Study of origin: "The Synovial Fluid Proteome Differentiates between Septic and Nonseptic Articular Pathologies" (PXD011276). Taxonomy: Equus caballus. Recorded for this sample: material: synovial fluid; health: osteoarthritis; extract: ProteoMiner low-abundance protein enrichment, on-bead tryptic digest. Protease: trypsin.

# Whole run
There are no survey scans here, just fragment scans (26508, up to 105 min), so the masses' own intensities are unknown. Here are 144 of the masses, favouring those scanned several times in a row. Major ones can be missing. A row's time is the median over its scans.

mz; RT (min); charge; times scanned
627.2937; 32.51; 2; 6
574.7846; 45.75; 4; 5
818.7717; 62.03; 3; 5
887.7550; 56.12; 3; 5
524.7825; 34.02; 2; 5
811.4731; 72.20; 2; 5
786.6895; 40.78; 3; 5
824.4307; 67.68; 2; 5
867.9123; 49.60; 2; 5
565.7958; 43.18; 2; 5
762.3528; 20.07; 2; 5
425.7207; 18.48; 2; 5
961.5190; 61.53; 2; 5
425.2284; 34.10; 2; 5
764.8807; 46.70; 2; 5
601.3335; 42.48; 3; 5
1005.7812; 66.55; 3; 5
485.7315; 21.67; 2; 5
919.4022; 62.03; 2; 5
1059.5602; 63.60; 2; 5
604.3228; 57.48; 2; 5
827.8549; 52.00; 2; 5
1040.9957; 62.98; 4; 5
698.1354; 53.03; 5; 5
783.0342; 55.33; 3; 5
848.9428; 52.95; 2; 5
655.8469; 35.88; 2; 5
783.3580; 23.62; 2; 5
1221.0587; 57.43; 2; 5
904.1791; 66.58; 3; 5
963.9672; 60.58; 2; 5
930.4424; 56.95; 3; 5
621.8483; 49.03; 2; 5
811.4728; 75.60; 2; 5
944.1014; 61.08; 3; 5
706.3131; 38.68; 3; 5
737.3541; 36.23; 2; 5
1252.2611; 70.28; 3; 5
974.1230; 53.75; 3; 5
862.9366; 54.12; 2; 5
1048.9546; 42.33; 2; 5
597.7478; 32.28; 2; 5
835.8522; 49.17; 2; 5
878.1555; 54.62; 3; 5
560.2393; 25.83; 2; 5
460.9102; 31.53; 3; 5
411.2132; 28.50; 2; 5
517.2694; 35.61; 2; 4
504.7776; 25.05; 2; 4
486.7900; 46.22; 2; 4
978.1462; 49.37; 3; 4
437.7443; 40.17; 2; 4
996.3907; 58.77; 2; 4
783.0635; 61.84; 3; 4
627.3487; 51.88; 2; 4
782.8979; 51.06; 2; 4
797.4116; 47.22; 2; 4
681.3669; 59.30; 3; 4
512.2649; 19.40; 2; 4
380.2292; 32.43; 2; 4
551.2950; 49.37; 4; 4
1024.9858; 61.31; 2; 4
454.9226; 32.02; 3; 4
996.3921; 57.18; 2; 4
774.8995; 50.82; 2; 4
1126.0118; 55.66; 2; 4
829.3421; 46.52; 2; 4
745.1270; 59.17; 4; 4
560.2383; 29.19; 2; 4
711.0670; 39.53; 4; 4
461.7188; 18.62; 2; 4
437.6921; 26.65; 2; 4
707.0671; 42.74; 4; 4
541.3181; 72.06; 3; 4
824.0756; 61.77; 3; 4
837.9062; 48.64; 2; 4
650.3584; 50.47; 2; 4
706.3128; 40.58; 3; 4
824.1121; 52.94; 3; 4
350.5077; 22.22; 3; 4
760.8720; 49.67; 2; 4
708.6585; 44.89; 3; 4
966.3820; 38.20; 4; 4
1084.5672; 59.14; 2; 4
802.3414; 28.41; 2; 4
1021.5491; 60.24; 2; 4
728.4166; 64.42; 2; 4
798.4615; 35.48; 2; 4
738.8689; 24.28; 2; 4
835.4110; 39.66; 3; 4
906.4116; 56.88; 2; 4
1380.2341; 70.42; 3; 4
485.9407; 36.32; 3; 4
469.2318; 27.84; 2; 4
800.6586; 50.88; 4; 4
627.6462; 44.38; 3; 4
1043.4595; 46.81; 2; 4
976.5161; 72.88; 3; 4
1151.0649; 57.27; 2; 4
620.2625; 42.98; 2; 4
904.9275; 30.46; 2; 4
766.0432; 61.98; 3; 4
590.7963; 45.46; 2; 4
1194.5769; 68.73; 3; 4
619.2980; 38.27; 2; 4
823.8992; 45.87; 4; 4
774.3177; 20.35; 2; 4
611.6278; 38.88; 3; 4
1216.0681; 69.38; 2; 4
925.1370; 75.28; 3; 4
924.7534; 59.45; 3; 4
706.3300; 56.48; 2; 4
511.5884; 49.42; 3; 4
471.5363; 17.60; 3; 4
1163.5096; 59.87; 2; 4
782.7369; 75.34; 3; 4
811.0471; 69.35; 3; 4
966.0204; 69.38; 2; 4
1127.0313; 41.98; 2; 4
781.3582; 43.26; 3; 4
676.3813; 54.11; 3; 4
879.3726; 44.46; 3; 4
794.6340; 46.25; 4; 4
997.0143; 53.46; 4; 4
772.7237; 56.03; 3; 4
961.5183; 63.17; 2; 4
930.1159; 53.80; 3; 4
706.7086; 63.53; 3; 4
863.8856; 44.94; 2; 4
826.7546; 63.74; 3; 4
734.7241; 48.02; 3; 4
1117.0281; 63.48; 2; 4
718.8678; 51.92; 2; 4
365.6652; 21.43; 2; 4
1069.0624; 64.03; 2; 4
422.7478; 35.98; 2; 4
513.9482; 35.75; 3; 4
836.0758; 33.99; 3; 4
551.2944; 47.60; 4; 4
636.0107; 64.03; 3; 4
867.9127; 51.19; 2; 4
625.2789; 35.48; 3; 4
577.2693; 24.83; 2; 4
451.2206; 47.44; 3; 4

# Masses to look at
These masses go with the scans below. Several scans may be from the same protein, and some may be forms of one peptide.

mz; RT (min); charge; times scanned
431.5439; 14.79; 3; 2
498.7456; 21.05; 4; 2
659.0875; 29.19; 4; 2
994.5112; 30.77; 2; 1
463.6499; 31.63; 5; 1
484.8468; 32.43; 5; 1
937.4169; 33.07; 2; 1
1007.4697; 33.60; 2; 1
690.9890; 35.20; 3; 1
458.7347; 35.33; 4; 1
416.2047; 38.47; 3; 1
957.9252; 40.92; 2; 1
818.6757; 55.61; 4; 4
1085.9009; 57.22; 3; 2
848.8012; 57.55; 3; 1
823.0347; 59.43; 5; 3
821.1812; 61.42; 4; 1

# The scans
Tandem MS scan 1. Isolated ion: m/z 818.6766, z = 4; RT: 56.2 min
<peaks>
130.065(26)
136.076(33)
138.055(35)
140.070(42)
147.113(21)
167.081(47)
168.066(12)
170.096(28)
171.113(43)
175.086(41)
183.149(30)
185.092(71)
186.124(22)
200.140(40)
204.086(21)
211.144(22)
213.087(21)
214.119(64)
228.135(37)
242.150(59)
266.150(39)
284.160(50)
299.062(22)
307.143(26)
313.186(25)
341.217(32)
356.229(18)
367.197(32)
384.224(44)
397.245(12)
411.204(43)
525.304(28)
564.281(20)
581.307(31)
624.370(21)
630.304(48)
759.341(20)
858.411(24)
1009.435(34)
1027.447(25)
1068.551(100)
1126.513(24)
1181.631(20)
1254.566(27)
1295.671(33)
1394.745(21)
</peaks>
Putative IDs: {"ETW[Oxidation]TGHIGEVQPSVLQVVNLPIVEHSVC[Carbamidomethyl]K": "unlikely", "ETWTGH[Oxidation]IGEVQPSVLQVVNLPIVEHSVC[Carbamidomethyl]K": "unlikely"}
Fragment ions (first sequence):
mz,ion
147.113,y1+
213.087,b2-H2O+
266.150,internal PSV-H2O
284.160,internal PSV
307.143,y2+
313.186,internal VVN
341.217,internal VLQ
397.245,internal PSVL
525.304,internal PSVLQ
624.370,internal PSVLQV
630.304,y5+
759.341,y6+
858.411,y7+
1009.435,b9-H2O+
1027.447,b9+
1068.551,y9+
1126.513,b10+
1181.631,y10+
1254.566,b11+
1295.671,y11+
1394.745,y12+

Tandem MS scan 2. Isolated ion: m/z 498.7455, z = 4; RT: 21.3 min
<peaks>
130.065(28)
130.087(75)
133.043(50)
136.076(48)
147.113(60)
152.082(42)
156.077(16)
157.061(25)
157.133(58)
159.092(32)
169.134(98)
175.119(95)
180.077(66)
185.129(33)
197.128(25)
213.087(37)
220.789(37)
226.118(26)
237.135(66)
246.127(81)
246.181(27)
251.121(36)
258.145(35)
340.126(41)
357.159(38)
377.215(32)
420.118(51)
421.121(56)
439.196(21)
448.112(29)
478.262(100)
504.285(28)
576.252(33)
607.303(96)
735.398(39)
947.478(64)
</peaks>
Putative IDs: {"SDHVHPVC[Carbamidomethyl]LPDKETTTR": "confident"}
Fragment ions:
mz,ion
133.043,immonium C(cam)
175.119,y1+
340.126,b3+
357.159,internal PVC[Carbamidomethyl]
377.215,y3+
439.196,b4+
478.262,y4+
576.252,b5+
607.303,y5+
735.398,y6+
947.478,y8+

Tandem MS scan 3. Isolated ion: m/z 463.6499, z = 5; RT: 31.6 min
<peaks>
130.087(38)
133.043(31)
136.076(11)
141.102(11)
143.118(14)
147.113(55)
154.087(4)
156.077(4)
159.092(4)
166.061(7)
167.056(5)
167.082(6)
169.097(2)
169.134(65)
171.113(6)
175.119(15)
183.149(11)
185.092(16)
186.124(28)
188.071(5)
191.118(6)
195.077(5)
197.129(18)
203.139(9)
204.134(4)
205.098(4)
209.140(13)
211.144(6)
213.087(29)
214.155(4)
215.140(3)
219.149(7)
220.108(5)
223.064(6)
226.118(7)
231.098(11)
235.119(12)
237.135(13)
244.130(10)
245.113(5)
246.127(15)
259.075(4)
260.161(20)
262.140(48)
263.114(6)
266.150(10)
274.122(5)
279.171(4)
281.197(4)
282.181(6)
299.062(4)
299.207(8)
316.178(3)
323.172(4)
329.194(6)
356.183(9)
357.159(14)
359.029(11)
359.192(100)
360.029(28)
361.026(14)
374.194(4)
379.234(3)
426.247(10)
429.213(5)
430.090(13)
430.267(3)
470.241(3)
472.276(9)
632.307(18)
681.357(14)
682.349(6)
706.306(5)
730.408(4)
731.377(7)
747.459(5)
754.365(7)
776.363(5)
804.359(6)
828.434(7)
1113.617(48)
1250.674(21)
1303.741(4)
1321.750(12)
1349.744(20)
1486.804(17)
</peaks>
Putative IDs: {"[Carbamidomethyl]-LRRPIAFSDHVHPVC[Carbamidomethyl]LPDK": "likely"}
Fragment ions:
mz,ion
130.087,y1-NH3+
133.043,immonium C(cam)
143.118,a1+
147.113,y1+
171.113,b1+
244.130,y2-H2O+
245.113,y2-NH3+
262.140,y2+
282.181,internal PIA
357.159,internal PVC[Carbamidomethyl]
359.192,y3+
374.194,internal HVH
470.241,internal PVC[Carbamidomethyl]L
472.276,y4+
632.307,y5+
731.377,y6+
747.459,b6-NH3+
828.434,y7+
1113.617,b9+
1250.674,b10+
1321.750,a11+
1349.744,b11+
1486.804,b12+

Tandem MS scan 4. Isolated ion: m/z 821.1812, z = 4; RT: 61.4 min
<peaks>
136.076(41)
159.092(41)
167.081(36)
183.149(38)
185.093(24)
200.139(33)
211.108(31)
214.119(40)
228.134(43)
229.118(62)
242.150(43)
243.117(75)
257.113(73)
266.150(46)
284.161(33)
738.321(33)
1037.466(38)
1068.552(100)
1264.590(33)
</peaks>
Putative IDs: {"[Delta:H(2)C(2)]-ETWTGHIGEVQPSVLQVVNLPIVEHSVC[Carbamidomethyl]K": "unlikely"}
Fragment ions:
mz,ion
159.092,immonium W
167.081,internal PS-H2O
185.093,internal PS
200.139,internal VQ-CO
214.119,internal VN
228.134,internal VQ
229.118,a2+
242.150,internal LQ
257.113,b2+
266.150,internal PSV-H2O
284.161,internal PSV
738.321,b6+
1037.466,b9+
1068.552,y9+
1264.590,b11+

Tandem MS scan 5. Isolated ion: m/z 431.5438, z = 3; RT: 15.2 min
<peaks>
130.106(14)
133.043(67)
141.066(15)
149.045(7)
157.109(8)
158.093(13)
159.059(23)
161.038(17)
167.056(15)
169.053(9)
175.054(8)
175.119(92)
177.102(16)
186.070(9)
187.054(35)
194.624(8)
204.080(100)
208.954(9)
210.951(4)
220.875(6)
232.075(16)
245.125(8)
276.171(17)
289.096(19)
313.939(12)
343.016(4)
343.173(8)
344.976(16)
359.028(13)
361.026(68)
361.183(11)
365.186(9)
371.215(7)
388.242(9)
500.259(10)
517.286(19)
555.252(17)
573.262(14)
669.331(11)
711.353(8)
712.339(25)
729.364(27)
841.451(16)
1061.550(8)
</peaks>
Putative IDs: {"C[Carbamidomethyl]AGFKPDEGRR": "confident"}
Fragment ions:
mz,ion
133.043,a1+
157.109,y1-H2O+
158.093,y1-NH3+
175.119,y1+
194.624,y3++
204.080,a2+
232.075,b2+
276.171,internal FK
289.096,b3+
343.173,internal EGR
365.186,y6++
371.215,y3-NH3+
388.242,y3+
500.259,y4-NH3+
517.286,y4+
555.252,internal PDEGR
711.353,y6-H2O+
712.339,y6-NH3+
729.364,y6+
1061.550,y9+

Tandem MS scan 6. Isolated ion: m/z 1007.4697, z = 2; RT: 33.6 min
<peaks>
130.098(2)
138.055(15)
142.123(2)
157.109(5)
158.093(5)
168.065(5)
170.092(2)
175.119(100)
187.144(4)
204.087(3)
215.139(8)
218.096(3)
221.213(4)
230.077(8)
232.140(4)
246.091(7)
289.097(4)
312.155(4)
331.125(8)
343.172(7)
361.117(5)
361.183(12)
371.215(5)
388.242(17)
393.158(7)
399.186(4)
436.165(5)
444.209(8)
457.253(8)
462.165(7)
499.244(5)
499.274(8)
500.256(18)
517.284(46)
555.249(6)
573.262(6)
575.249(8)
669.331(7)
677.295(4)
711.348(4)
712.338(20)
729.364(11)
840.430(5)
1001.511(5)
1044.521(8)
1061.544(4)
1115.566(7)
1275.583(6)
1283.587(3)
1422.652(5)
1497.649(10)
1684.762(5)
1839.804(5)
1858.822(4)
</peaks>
Against scan 5, this peptide measures about 721.32 Da heavier. The peaks in common include that scan's y1+, y3+, y4+, y6+ and y9+.
Putative IDs: {"ITDNMFC[Carbamidomethyl]AGFKPDEGRR": "confident"}
Fragment ions:
mz,ion
157.109,y1-H2O+
158.093,y1-NH3+
175.119,y1+
187.144,a2+
215.139,b2+
218.096,internal NM-CO
230.077,internal DN
246.091,internal NM
289.097,internal C[Carbamidomethyl]AG
312.155,b3-H2O+
331.125,internal TDN
343.172,internal EGR
361.117,internal DNM
371.215,y3-NH3+
388.242,y3+
393.158,internal NMF
436.165,internal FC[Carbamidomethyl]AG
444.209,b4+
462.165,internal TDNM
499.274,y4-H2O+
500.256,y4-NH3+
517.284,y4+
555.249,internal PDEGR
575.249,b5+
711.348,y6-H2O+
712.338,y6-NH3+
729.364,y6+
840.430,y7-NH3+
1044.521,y9-NH3+
1061.544,y9+
1115.566,y10-NH3+
1275.583,y11-NH3+
1422.652,y12-NH3+
1497.649,b13+
1684.762,y14+
1839.804,b16+

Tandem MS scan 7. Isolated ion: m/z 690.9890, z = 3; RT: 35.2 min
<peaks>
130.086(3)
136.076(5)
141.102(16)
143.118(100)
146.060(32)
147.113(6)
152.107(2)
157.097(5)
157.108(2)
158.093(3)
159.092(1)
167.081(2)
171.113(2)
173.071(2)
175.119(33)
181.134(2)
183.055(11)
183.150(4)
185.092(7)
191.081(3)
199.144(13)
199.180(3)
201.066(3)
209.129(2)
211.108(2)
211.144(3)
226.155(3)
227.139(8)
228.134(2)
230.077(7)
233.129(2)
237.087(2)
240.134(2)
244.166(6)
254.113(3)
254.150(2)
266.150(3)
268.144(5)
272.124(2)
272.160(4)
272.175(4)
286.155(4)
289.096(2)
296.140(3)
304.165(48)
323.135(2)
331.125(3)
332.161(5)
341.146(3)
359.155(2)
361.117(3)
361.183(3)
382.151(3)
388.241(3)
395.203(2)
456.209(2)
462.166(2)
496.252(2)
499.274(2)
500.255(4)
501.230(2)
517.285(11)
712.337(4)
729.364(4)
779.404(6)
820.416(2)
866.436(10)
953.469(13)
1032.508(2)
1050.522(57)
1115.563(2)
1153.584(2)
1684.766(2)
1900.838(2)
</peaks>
Against scan 6, this peptide measures about 57.02 Da heavier. Shared peaks include scan 6's y1+, y3+, y4+, y6+ and y14+. Shifted by that mass: that scan's b2+ to 272.160, b4+ to 501.230.
Putative IDs: {"[Carbamidomethyl]-ITDNMFC[Carbamidomethyl]AGFKPDEGRR": "probable"}
Fragment ions:
mz,ion
143.118,a1+
157.108,y1-H2O+
158.093,y1-NH3+
171.113,b1+
175.119,y1+
244.166,a2+
254.150,b2-H2O+
272.160,b2+
289.096,internal C[Carbamidomethyl]AG
331.125,internal TDN
361.117,internal DNM
388.241,y3+
462.166,internal TDNM
499.274,y4-H2O+
500.255,y4-NH3+
501.230,b4+
517.285,y4+
712.337,y6-NH3+
729.364,y6+
1115.563,y10-NH3+
1684.766,y14+
1900.838,y16+

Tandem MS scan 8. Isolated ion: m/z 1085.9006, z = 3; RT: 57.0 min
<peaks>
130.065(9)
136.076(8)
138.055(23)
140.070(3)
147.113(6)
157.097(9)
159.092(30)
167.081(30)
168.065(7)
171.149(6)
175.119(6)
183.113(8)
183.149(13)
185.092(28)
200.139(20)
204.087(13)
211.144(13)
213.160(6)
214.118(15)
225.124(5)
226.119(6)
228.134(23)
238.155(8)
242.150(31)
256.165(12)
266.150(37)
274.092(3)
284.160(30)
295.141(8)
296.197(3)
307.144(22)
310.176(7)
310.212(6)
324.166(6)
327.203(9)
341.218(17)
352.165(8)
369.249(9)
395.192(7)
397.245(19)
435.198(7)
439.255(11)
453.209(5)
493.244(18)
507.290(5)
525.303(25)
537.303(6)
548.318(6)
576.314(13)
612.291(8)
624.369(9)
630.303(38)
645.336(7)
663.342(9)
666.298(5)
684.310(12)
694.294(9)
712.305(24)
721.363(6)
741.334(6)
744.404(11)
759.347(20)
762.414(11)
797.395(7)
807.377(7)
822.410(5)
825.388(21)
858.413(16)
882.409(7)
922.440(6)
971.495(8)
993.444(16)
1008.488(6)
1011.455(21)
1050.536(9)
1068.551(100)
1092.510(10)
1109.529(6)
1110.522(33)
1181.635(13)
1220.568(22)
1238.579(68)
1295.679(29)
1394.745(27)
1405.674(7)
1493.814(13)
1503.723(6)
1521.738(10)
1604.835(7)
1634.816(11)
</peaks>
Putative IDs: {"ETWTGHIGEVQPSVLQVVNLPIVEHSVC[Carbamidomethyl]K": "confident"}
Fragment ions:
mz,ion
147.113,y1+
157.097,internal PS-CO
159.092,immonium W
167.081,internal PS-H2O
183.149,internal LP-CO
185.092,internal PS
200.139,internal VQ-CO
211.144,internal LP
213.160,internal VL
214.118,internal VN
226.119,internal QP
228.134,internal VQ
242.150,internal LQ
266.150,internal PSV-H2O
284.160,internal PSV
307.144,y2+
310.212,internal PIV
324.166,internal HSV
327.203,internal QVV
341.218,internal VLQ
397.245,internal PSVL
439.255,internal PIVE
453.209,internal VEHS
493.244,y4+
525.303,internal PSVLQ
576.314,internal PIVEH
612.291,y5-H2O+
624.369,internal PSVLQV
630.303,y5+
663.342,internal PIVEHS
684.310,a6+
694.294,b6-H2O+
712.305,b6+
741.334,y6-H2O+
759.347,y6+
797.395,a7+
807.377,b7-H2O+
825.388,b7+
858.413,y7+
882.409,b8+
971.495,y8+
993.444,b9-H2O+
1011.455,b9+
1050.536,y9-H2O+
1068.551,y9+
1092.510,b10-H2O+
1110.522,b10+
1181.635,y10+
1220.568,b11-H2O+
1238.579,b11+
1295.679,y11+
1394.745,y12+
1493.814,y13+
1503.723,b14-H2O+
1521.738,b14+
1604.835,y14-NH3+
1634.816,b15+

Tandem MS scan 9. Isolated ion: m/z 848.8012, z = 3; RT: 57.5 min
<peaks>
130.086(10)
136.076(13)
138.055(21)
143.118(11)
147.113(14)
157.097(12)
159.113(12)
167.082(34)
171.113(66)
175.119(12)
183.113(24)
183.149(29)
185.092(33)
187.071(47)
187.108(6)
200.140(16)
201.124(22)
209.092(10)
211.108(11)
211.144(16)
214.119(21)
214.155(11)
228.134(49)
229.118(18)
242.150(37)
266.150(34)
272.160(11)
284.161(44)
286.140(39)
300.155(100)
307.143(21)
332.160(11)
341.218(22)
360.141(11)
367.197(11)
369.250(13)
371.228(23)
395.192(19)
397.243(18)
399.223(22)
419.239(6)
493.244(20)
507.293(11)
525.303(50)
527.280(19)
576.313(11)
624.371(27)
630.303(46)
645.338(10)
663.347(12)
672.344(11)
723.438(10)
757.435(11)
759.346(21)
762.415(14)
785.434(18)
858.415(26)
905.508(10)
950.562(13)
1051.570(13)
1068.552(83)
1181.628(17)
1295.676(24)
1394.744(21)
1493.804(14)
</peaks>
Compared with scan 8, this peptide measures about 711.30 Da lighter. Recurring here: that scan's y5+, y6+, y7+, y9+, y10+, y11+, y12+ and y13+. Shifted by that mass: scan 8's b8+ to 171.113 (b2+ here), b9+ to 300.155 (b3+ here), b10+ to 399.223 (b4+ here), b11+ to 527.280 (b5+ here).
Putative IDs: {"IGEVQPSVLQVVNLPIVEHSVC[Carbamidomethyl]K": "confident"}
Fragment ions:
mz,ion
130.086,y1-NH3+
143.118,a2+
147.113,y1+
171.113,b2+
266.150,internal PSV-H2O
272.160,a3+
284.161,internal PSV
286.140,internal GEV
300.155,b3+
307.143,y2+
341.218,internal VLQ
371.228,a4+
397.243,internal PSVL
399.223,b4+
493.244,y4+
525.303,internal PSVLQ
527.280,b5+
576.313,internal PIVEH
624.371,internal PSVLQV
630.303,y5+
663.347,internal PIVEHS
759.346,y6+
858.415,y7+
905.508,b9-H2O+
1051.570,b10+
1068.552,y9+
1181.628,y10+
1295.676,y11+
1394.744,y12+
1493.804,y13+

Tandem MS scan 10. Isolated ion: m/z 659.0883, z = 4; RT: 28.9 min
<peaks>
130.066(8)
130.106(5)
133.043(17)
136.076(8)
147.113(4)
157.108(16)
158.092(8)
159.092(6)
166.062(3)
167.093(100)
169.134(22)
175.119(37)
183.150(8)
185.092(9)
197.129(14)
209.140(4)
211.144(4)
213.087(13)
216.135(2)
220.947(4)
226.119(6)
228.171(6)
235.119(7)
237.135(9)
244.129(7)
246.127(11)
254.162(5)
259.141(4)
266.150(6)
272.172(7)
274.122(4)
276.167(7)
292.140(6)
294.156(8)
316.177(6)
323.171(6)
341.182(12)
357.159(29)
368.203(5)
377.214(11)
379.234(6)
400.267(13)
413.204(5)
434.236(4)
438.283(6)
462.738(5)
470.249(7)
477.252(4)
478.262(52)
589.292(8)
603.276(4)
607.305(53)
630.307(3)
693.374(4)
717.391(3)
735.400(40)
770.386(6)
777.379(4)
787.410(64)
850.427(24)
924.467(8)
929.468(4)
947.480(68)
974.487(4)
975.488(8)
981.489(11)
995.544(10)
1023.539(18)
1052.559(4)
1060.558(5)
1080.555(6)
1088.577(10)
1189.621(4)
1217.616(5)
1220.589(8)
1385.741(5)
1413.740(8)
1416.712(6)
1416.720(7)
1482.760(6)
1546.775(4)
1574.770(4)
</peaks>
Putative IDs: no peptide assigned

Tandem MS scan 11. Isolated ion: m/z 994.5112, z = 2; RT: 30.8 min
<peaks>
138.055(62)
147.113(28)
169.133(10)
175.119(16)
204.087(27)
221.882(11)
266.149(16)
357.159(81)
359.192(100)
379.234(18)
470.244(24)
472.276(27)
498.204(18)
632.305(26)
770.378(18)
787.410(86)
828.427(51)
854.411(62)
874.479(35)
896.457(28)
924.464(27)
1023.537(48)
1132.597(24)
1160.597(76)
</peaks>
Putative IDs: {"RPIAFSDHVHPVC[Carbamidomethyl]LPDK": "confident"}
Fragment ions:
mz,ion
147.113,y1+
357.159,internal PVC[Carbamidomethyl]
359.192,y3+
470.244,internal PVC[Carbamidomethyl]L
472.276,y4+
632.305,y5+
770.378,b7-NH3+
787.410,b7+
828.427,y7+
924.464,b8+
1023.537,b9+
1132.597,a10+
1160.597,b10+

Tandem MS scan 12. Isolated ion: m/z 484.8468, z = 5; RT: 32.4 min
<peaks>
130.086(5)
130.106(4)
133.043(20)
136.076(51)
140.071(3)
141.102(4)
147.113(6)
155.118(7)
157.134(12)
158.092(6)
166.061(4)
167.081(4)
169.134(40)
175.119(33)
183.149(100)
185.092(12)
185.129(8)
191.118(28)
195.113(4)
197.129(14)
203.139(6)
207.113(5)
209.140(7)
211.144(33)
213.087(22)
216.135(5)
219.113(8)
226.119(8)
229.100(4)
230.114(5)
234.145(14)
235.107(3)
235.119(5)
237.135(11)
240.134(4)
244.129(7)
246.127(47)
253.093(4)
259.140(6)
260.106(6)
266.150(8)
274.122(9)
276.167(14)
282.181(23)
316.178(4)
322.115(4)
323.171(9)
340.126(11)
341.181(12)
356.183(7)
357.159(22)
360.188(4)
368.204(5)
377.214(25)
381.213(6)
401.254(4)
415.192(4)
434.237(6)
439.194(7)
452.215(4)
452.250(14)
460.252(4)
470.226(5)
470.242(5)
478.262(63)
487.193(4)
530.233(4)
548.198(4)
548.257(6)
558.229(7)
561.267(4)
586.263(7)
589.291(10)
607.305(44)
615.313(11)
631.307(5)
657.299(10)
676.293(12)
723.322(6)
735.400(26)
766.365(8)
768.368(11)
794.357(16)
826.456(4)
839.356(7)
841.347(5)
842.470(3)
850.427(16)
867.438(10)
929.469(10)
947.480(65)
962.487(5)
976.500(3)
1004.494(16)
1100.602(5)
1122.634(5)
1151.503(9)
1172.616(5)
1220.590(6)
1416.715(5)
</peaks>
Compared with scan 2, this peptide measures about 428.24 Da heavier. Recurring here: scan 2's y1+, y3+, y4+, y5+, y6+ and y8+. Moved by the same mass: that scan's b3+ to 768.368 (b7+ here), b4+ to 867.438 (b8+ here), b5+ to 1004.494 (b9+ here).
Putative IDs: {"PIAFSDHVHPVC[Carbamidomethyl]LPDKETTTR": "confident"}
Fragment ions:
mz,ion
133.043,immonium C(cam)
157.134,internal IA-CO
158.092,y1-NH3+
169.134,internal PV-CO
175.119,y1+
183.149,a2+
185.092,internal PD-CO
185.129,internal IA
191.118,internal AF-CO
197.129,internal PV
207.113,internal FS-CO
209.140,internal HV-CO
211.144,b2+
213.087,internal PD
216.135,internal DK-CO
219.113,internal AF
235.107,internal FS
235.119,internal HP
237.135,internal HV
244.129,internal DK
246.127,internal C[Carbamidomethyl]L-CO
253.093,internal DH
259.140,y2-NH3+
260.106,internal VC[Carbamidomethyl]
274.122,internal C[Carbamidomethyl]L
276.167,y2+
282.181,b3+
322.115,internal SDH-H2O
340.126,internal SDH
341.181,internal PDK
357.159,internal PVC[Carbamidomethyl]
360.188,y3-NH3+
368.204,y6++
377.214,y3+
439.194,internal SDHV
460.252,y4-H2O+
470.226,internal PDKE
470.242,internal PVC[Carbamidomethyl]L
478.262,y4+
487.193,internal FSDH
589.291,y5-H2O+
607.305,y5+
631.307,b6+
735.400,y6+
768.368,b7+
850.427,y7+
867.438,b8+
929.469,y8-H2O+
947.480,y8+
976.500,a9+
1004.494,b9+
1220.590,y10+
1416.715,y12+

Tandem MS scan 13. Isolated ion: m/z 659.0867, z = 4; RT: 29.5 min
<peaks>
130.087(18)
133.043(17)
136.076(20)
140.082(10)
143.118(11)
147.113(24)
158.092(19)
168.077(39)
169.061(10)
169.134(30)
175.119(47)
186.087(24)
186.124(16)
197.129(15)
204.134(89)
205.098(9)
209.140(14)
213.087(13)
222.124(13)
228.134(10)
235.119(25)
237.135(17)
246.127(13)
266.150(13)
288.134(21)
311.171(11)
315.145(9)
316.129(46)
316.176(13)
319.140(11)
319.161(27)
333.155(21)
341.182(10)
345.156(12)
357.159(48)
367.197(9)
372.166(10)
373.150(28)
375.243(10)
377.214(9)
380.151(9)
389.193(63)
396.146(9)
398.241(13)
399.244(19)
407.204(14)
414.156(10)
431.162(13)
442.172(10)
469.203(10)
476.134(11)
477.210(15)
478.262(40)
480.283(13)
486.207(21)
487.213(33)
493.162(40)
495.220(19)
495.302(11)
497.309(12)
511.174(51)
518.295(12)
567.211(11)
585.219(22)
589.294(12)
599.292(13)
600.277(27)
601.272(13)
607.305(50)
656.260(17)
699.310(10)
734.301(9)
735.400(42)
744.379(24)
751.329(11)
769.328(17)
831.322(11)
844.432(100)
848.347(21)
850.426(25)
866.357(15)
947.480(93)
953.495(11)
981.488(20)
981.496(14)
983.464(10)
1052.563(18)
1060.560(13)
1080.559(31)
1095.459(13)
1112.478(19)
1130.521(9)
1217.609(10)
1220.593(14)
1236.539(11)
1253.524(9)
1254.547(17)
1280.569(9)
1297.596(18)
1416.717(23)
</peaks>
Against scan 12, this peptide measures about 213.12 Da heavier. The peaks in common include that scan's y3+, y4+, y5+, y6+, y7+, y8+, y10+ and y12+. Shifted by that mass: that scan's b3+ to 495.302 (b4+ here), b6+ to 844.432 (b7+ here), b7+ to 981.488 (b8+ here), b8+ to 1080.559 (b9+ here), b9+ to 1217.609 (b10+ here).
Putative IDs: {"[Carbamidomethyl]-RPIAFSDHVHPVC[Carbamidomethyl]LPDKETTTR": "likely"}
Fragment ions:
mz,ion
133.043,immonium C(cam)
158.092,y1-NH3+
175.119,y1+
341.182,internal PDK
357.159,internal PVC[Carbamidomethyl]
377.214,y3+
478.262,y4+
495.302,b4+
589.294,y5-H2O+
607.305,y5+
735.400,y6+
844.432,b7+
850.426,y7+
947.480,y8+
953.495,a8+
981.488,b8+
1052.563,a9+
1060.560,y9+
1080.559,b9+
1217.609,b10+
1220.593,y10+
1416.717,y12+

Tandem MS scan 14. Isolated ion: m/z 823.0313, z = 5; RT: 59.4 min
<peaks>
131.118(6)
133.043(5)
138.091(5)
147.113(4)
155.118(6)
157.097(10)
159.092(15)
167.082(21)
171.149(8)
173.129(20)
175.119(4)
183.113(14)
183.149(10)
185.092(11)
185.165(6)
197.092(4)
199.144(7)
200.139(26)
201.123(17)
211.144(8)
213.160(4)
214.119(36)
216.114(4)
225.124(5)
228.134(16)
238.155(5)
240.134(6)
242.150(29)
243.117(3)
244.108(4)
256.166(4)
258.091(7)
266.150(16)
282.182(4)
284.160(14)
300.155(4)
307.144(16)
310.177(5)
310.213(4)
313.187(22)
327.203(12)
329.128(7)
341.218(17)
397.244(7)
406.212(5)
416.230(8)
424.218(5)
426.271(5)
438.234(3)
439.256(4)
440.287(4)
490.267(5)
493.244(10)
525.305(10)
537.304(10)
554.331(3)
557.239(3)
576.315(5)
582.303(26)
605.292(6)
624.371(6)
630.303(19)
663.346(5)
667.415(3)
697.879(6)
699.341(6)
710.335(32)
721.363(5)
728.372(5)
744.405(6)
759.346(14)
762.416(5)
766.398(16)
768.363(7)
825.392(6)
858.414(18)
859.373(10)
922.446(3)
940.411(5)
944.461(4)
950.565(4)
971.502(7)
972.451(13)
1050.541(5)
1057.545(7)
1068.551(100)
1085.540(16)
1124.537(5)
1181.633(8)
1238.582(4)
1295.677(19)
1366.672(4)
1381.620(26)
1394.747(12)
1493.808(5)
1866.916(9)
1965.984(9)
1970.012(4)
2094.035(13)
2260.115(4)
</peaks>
Relative to scan 8, the neutral mass is about 855.44 Da heavier. Shared peaks include scan 8's y6+, y7+, y8+, y9+, y10+, y11+, y12+ and y13+. Shifted by that mass: scan 8's b9+ to 1866.916 (b17+ here), b10+ to 1965.984 (b18+ here), b11+ to 2094.035 (b19+ here).
Putative IDs: {"VTGWGNLKETWTGHIGEVQPSVLQVVNLPIVEHSVC[Carbamidomethyl]K": "confident"}
Fragment ions:
mz,ion
133.043,immonium C(cam)
147.113,y1+
159.092,immonium W
173.129,a2+
183.113,b2-H2O+
201.123,b2+
240.134,b3-H2O+
266.150,internal PSV-H2O
284.160,internal PSV
300.155,internal IGE
307.144,y2+
310.213,internal PIV
313.187,internal VVN
327.203,internal QVV
341.218,internal VLQ
397.244,internal PSVL
406.212,y3+
426.271,internal VVNL
439.256,internal PIVE
440.287,internal VLQV
493.244,y4+
525.305,internal PSVLQ
576.315,internal PIVEH
624.371,internal PSVLQV
630.303,y5+
663.346,internal PIVEHS
697.879,y12++
728.372,b7+
759.346,y6+
858.414,y7+
971.502,y8+
1050.541,y9-H2O+
1068.551,y9+
1181.633,y10+
1295.677,y11+
1394.747,y12+
1493.808,y13+
1866.916,b17+
1965.984,b18+
2094.035,b19+
2260.115,b21-H2O+

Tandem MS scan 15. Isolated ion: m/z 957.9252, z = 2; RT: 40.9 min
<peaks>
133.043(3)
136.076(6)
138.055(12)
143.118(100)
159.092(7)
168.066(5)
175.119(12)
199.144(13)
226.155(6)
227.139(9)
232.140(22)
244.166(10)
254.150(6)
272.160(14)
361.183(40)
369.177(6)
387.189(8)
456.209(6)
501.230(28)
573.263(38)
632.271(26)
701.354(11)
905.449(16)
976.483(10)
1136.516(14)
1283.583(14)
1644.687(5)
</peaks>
Relative to scan 7, this peptide measures about 156.11 Da lighter. Shared peaks include scan 7's b2+, b4+ and y1+. Moved by the same mass: scan 7's y4+ to 361.183 (y3+ here), y6+ to 573.263 (y5+ here).
Putative IDs: {"[Carbamidomethyl]-ITDNMFC[Carbamidomethyl]AGFKPDEGR": "likely"}
Fragment ions:
mz,ion
133.043,immonium C(cam)
143.118,a1+
175.119,y1+
226.155,internal KP
232.140,y2+
244.166,a2+
254.150,b2-H2O+
272.160,b2+
361.183,y3+
369.177,b3-H2O+
387.189,b3+
501.230,b4+
573.263,y5+
632.271,b5+
701.354,y6+
905.449,y8+
976.483,y9+
1136.516,y10+
1283.583,y11+

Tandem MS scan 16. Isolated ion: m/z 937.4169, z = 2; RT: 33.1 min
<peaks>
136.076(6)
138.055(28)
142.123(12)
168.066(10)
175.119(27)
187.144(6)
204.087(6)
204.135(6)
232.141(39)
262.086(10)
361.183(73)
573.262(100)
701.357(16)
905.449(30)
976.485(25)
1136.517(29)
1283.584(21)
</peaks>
Putative IDs: {"ITDNM[Oxidation]FC[Carbamidomethyl]AGFKPDEGR": "confident"}
Fragment ions:
mz,ion
175.119,y1+
187.144,a2+
232.141,y2+
262.086,internal NM[Oxidation]
361.183,y3+
573.262,y5+
701.357,y6+
905.449,y8+
976.485,y9+
1136.517,y10+
1283.584,y11+

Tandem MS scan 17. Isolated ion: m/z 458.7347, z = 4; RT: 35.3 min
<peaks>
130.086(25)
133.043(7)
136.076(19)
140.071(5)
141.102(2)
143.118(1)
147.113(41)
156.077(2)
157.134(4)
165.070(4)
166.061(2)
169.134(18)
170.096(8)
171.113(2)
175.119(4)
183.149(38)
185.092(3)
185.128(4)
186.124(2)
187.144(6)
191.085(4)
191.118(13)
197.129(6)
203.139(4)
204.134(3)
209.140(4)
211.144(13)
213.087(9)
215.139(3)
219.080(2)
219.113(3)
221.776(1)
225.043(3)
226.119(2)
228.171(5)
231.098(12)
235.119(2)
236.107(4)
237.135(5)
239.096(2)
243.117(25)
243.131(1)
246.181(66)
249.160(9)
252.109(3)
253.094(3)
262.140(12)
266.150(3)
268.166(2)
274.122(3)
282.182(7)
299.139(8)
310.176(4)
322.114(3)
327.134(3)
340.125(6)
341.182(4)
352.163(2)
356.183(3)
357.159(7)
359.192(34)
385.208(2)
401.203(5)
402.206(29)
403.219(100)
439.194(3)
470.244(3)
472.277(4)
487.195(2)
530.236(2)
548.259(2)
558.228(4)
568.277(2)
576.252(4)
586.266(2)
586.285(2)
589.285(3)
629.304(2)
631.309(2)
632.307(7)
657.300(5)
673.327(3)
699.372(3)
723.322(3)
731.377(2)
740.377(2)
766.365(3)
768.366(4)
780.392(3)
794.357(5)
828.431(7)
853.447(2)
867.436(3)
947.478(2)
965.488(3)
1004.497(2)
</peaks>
Compared with scan 11, the neutral mass is about 156.10 Da lighter. Recurring here: that scan's y1+, y3+, y4+, y5+ and y7+. Moved by the same mass: that scan's b7+ to 631.309 (b6+ here), b8+ to 768.366 (b7+ here), b9+ to 867.436 (b8+ here), b10+ to 1004.497 (b9+ here).
Putative IDs: {"PIAFSDHVHPVC[Carbamidomethyl]LPDK": "confident"}
Fragment ions:
mz,ion
130.086,y1-NH3+
133.043,immonium C(cam)
147.113,y1+
183.149,a2+
211.144,b2+
262.140,y2+
282.182,b3+
322.114,internal SDH-H2O
340.125,internal SDH
341.182,y3-H2O+
352.163,internal DHV
357.159,internal PVC[Carbamidomethyl]
359.192,y3+
439.194,internal SDHV
470.244,internal PVC[Carbamidomethyl]L
472.277,y4+
487.195,internal FSDH
631.309,b6+
632.307,y5+
731.377,y6+
740.377,a7+
768.366,b7+
828.431,y7+
867.436,b8+
947.478,y8-H2O+
965.488,y8+
1004.497,b9+

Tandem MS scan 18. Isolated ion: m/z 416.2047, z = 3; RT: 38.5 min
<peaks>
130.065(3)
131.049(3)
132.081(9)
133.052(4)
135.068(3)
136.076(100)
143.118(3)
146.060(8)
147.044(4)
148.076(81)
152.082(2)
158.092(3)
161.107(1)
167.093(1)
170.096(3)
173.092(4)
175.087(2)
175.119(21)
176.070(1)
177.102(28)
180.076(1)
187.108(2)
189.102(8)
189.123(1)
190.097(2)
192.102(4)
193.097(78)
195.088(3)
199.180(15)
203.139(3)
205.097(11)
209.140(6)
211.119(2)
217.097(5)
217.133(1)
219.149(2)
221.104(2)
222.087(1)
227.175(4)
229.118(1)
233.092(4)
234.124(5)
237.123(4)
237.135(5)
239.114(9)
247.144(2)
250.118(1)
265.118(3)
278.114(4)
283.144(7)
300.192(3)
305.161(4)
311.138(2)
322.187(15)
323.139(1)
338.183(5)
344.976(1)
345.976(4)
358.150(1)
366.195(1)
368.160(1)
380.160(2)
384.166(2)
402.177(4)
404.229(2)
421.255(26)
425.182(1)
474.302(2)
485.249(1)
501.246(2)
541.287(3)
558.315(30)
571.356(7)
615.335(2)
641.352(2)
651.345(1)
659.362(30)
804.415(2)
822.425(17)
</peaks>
Putative IDs: {"[Carbamidomethyl]-YGFYTHVFR": "likely"}
Fragment ions:
mz,ion
136.076,immonium Y
158.092,y1-NH3+
175.119,y1+
177.102,internal GF-CO
193.097,a1+
205.097,internal GF
209.140,internal HV-CO
211.119,internal TH-CO
219.149,internal VF-CO
221.104,internal TH-H2O
237.123,internal YT-CO
237.135,internal HV
239.114,internal TH
247.144,internal VF
250.118,a2+
265.118,internal YT
278.114,b2+
283.144,internal FY-CO
305.161,y2-NH3+
311.138,internal FY
322.187,y2+
338.183,internal THV
368.160,internal GFY
384.166,internal YTH-H2O
402.177,internal YTH
404.229,y3-NH3+
421.255,y3+
425.182,b3+
485.249,y7++
501.246,internal YTHV
541.287,y4-NH3+
558.315,y4+
641.352,y5-H2O+
659.362,y5+
804.415,y6-H2O+
822.425,y6+

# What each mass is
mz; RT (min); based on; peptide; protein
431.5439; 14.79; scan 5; C[Carbamidomethyl]AGFKPDEGRR; Prothrombin (F7BFJ1)
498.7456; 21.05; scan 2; SDHVHPVC[Carbamidomethyl]LPDKETTTR; Prothrombin (F7BFJ1)
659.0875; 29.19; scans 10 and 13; [Carbamidomethyl]-RPIAFSDHVHPVC[Carbamidomethyl]LPDKETTTR (uncertain); Prothrombin (F7BFJ1), if the peptide is right
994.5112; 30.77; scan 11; RPIAFSDHVHPVC[Carbamidomethyl]LPDK; Prothrombin (F7BFJ1)
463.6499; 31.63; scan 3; [Carbamidomethyl]-LRRPIAFSDHVHPVC[Carbamidomethyl]LPDK (uncertain); Prothrombin (F7BFJ1), if the peptide is right
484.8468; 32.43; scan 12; PIAFSDHVHPVC[Carbamidomethyl]LPDKETTTR; Prothrombin (F7BFJ1)
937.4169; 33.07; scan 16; ITDNM[Oxidation]FC[Carbamidomethyl]AGFKPDEGR; Prothrombin (F7BFJ1)
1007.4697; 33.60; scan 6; ITDNMFC[Carbamidomethyl]AGFKPDEGRR; Prothrombin (F7BFJ1)
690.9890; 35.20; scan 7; [Carbamidomethyl]-ITDNMFC[Carbamidomethyl]AGFKPDEGRR; Prothrombin (F7BFJ1)
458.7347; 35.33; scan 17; PIAFSDHVHPVC[Carbamidomethyl]LPDK; Prothrombin (F7BFJ1)
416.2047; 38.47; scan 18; [Carbamidomethyl]-YGFYTHVFR (uncertain); Prothrombin (F7BFJ1), if the peptide is right
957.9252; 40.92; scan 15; [Carbamidomethyl]-ITDNMFC[Carbamidomethyl]AGFKPDEGR (uncertain); Prothrombin (F7BFJ1), if the peptide is right
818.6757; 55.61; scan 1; ETW[Oxidation]TGHIGEVQPSVLQVVNLPIVEHSVC[Carbamidomethyl]K (only a guess); Prothrombin (F7BFJ1), if the peptide is right
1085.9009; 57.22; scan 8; ETWTGHIGEVQPSVLQVVNLPIVEHSVC[Carbamidomethyl]K; Prothrombin (F7BFJ1)
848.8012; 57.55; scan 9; IGEVQPSVLQVVNLPIVEHSVC[Carbamidomethyl]K; Prothrombin (F7BFJ1)
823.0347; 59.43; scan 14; VTGWGNLKETWTGHIGEVQPSVLQVVNLPIVEHSVC[Carbamidomethyl]K; Prothrombin (F7BFJ1)
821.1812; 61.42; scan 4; [Delta:H(2)C(2)]-ETWTGHIGEVQPSVLQVVNLPIVEHSVC[Carbamidomethyl]K (only a guess); Prothrombin (F7BFJ1), if the peptide is right

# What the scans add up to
- Scans 2, 5, 6, 7, 8, 9, 11, 12, 14, 16 and 17: 10 peptides of Prothrombin (F2, F7BFJ1). These scans cover residues 470-491, 501-537 and 544-560 of its 622 residues. Scans 1, 3, 4, 13, 15 and 18 may belong here too.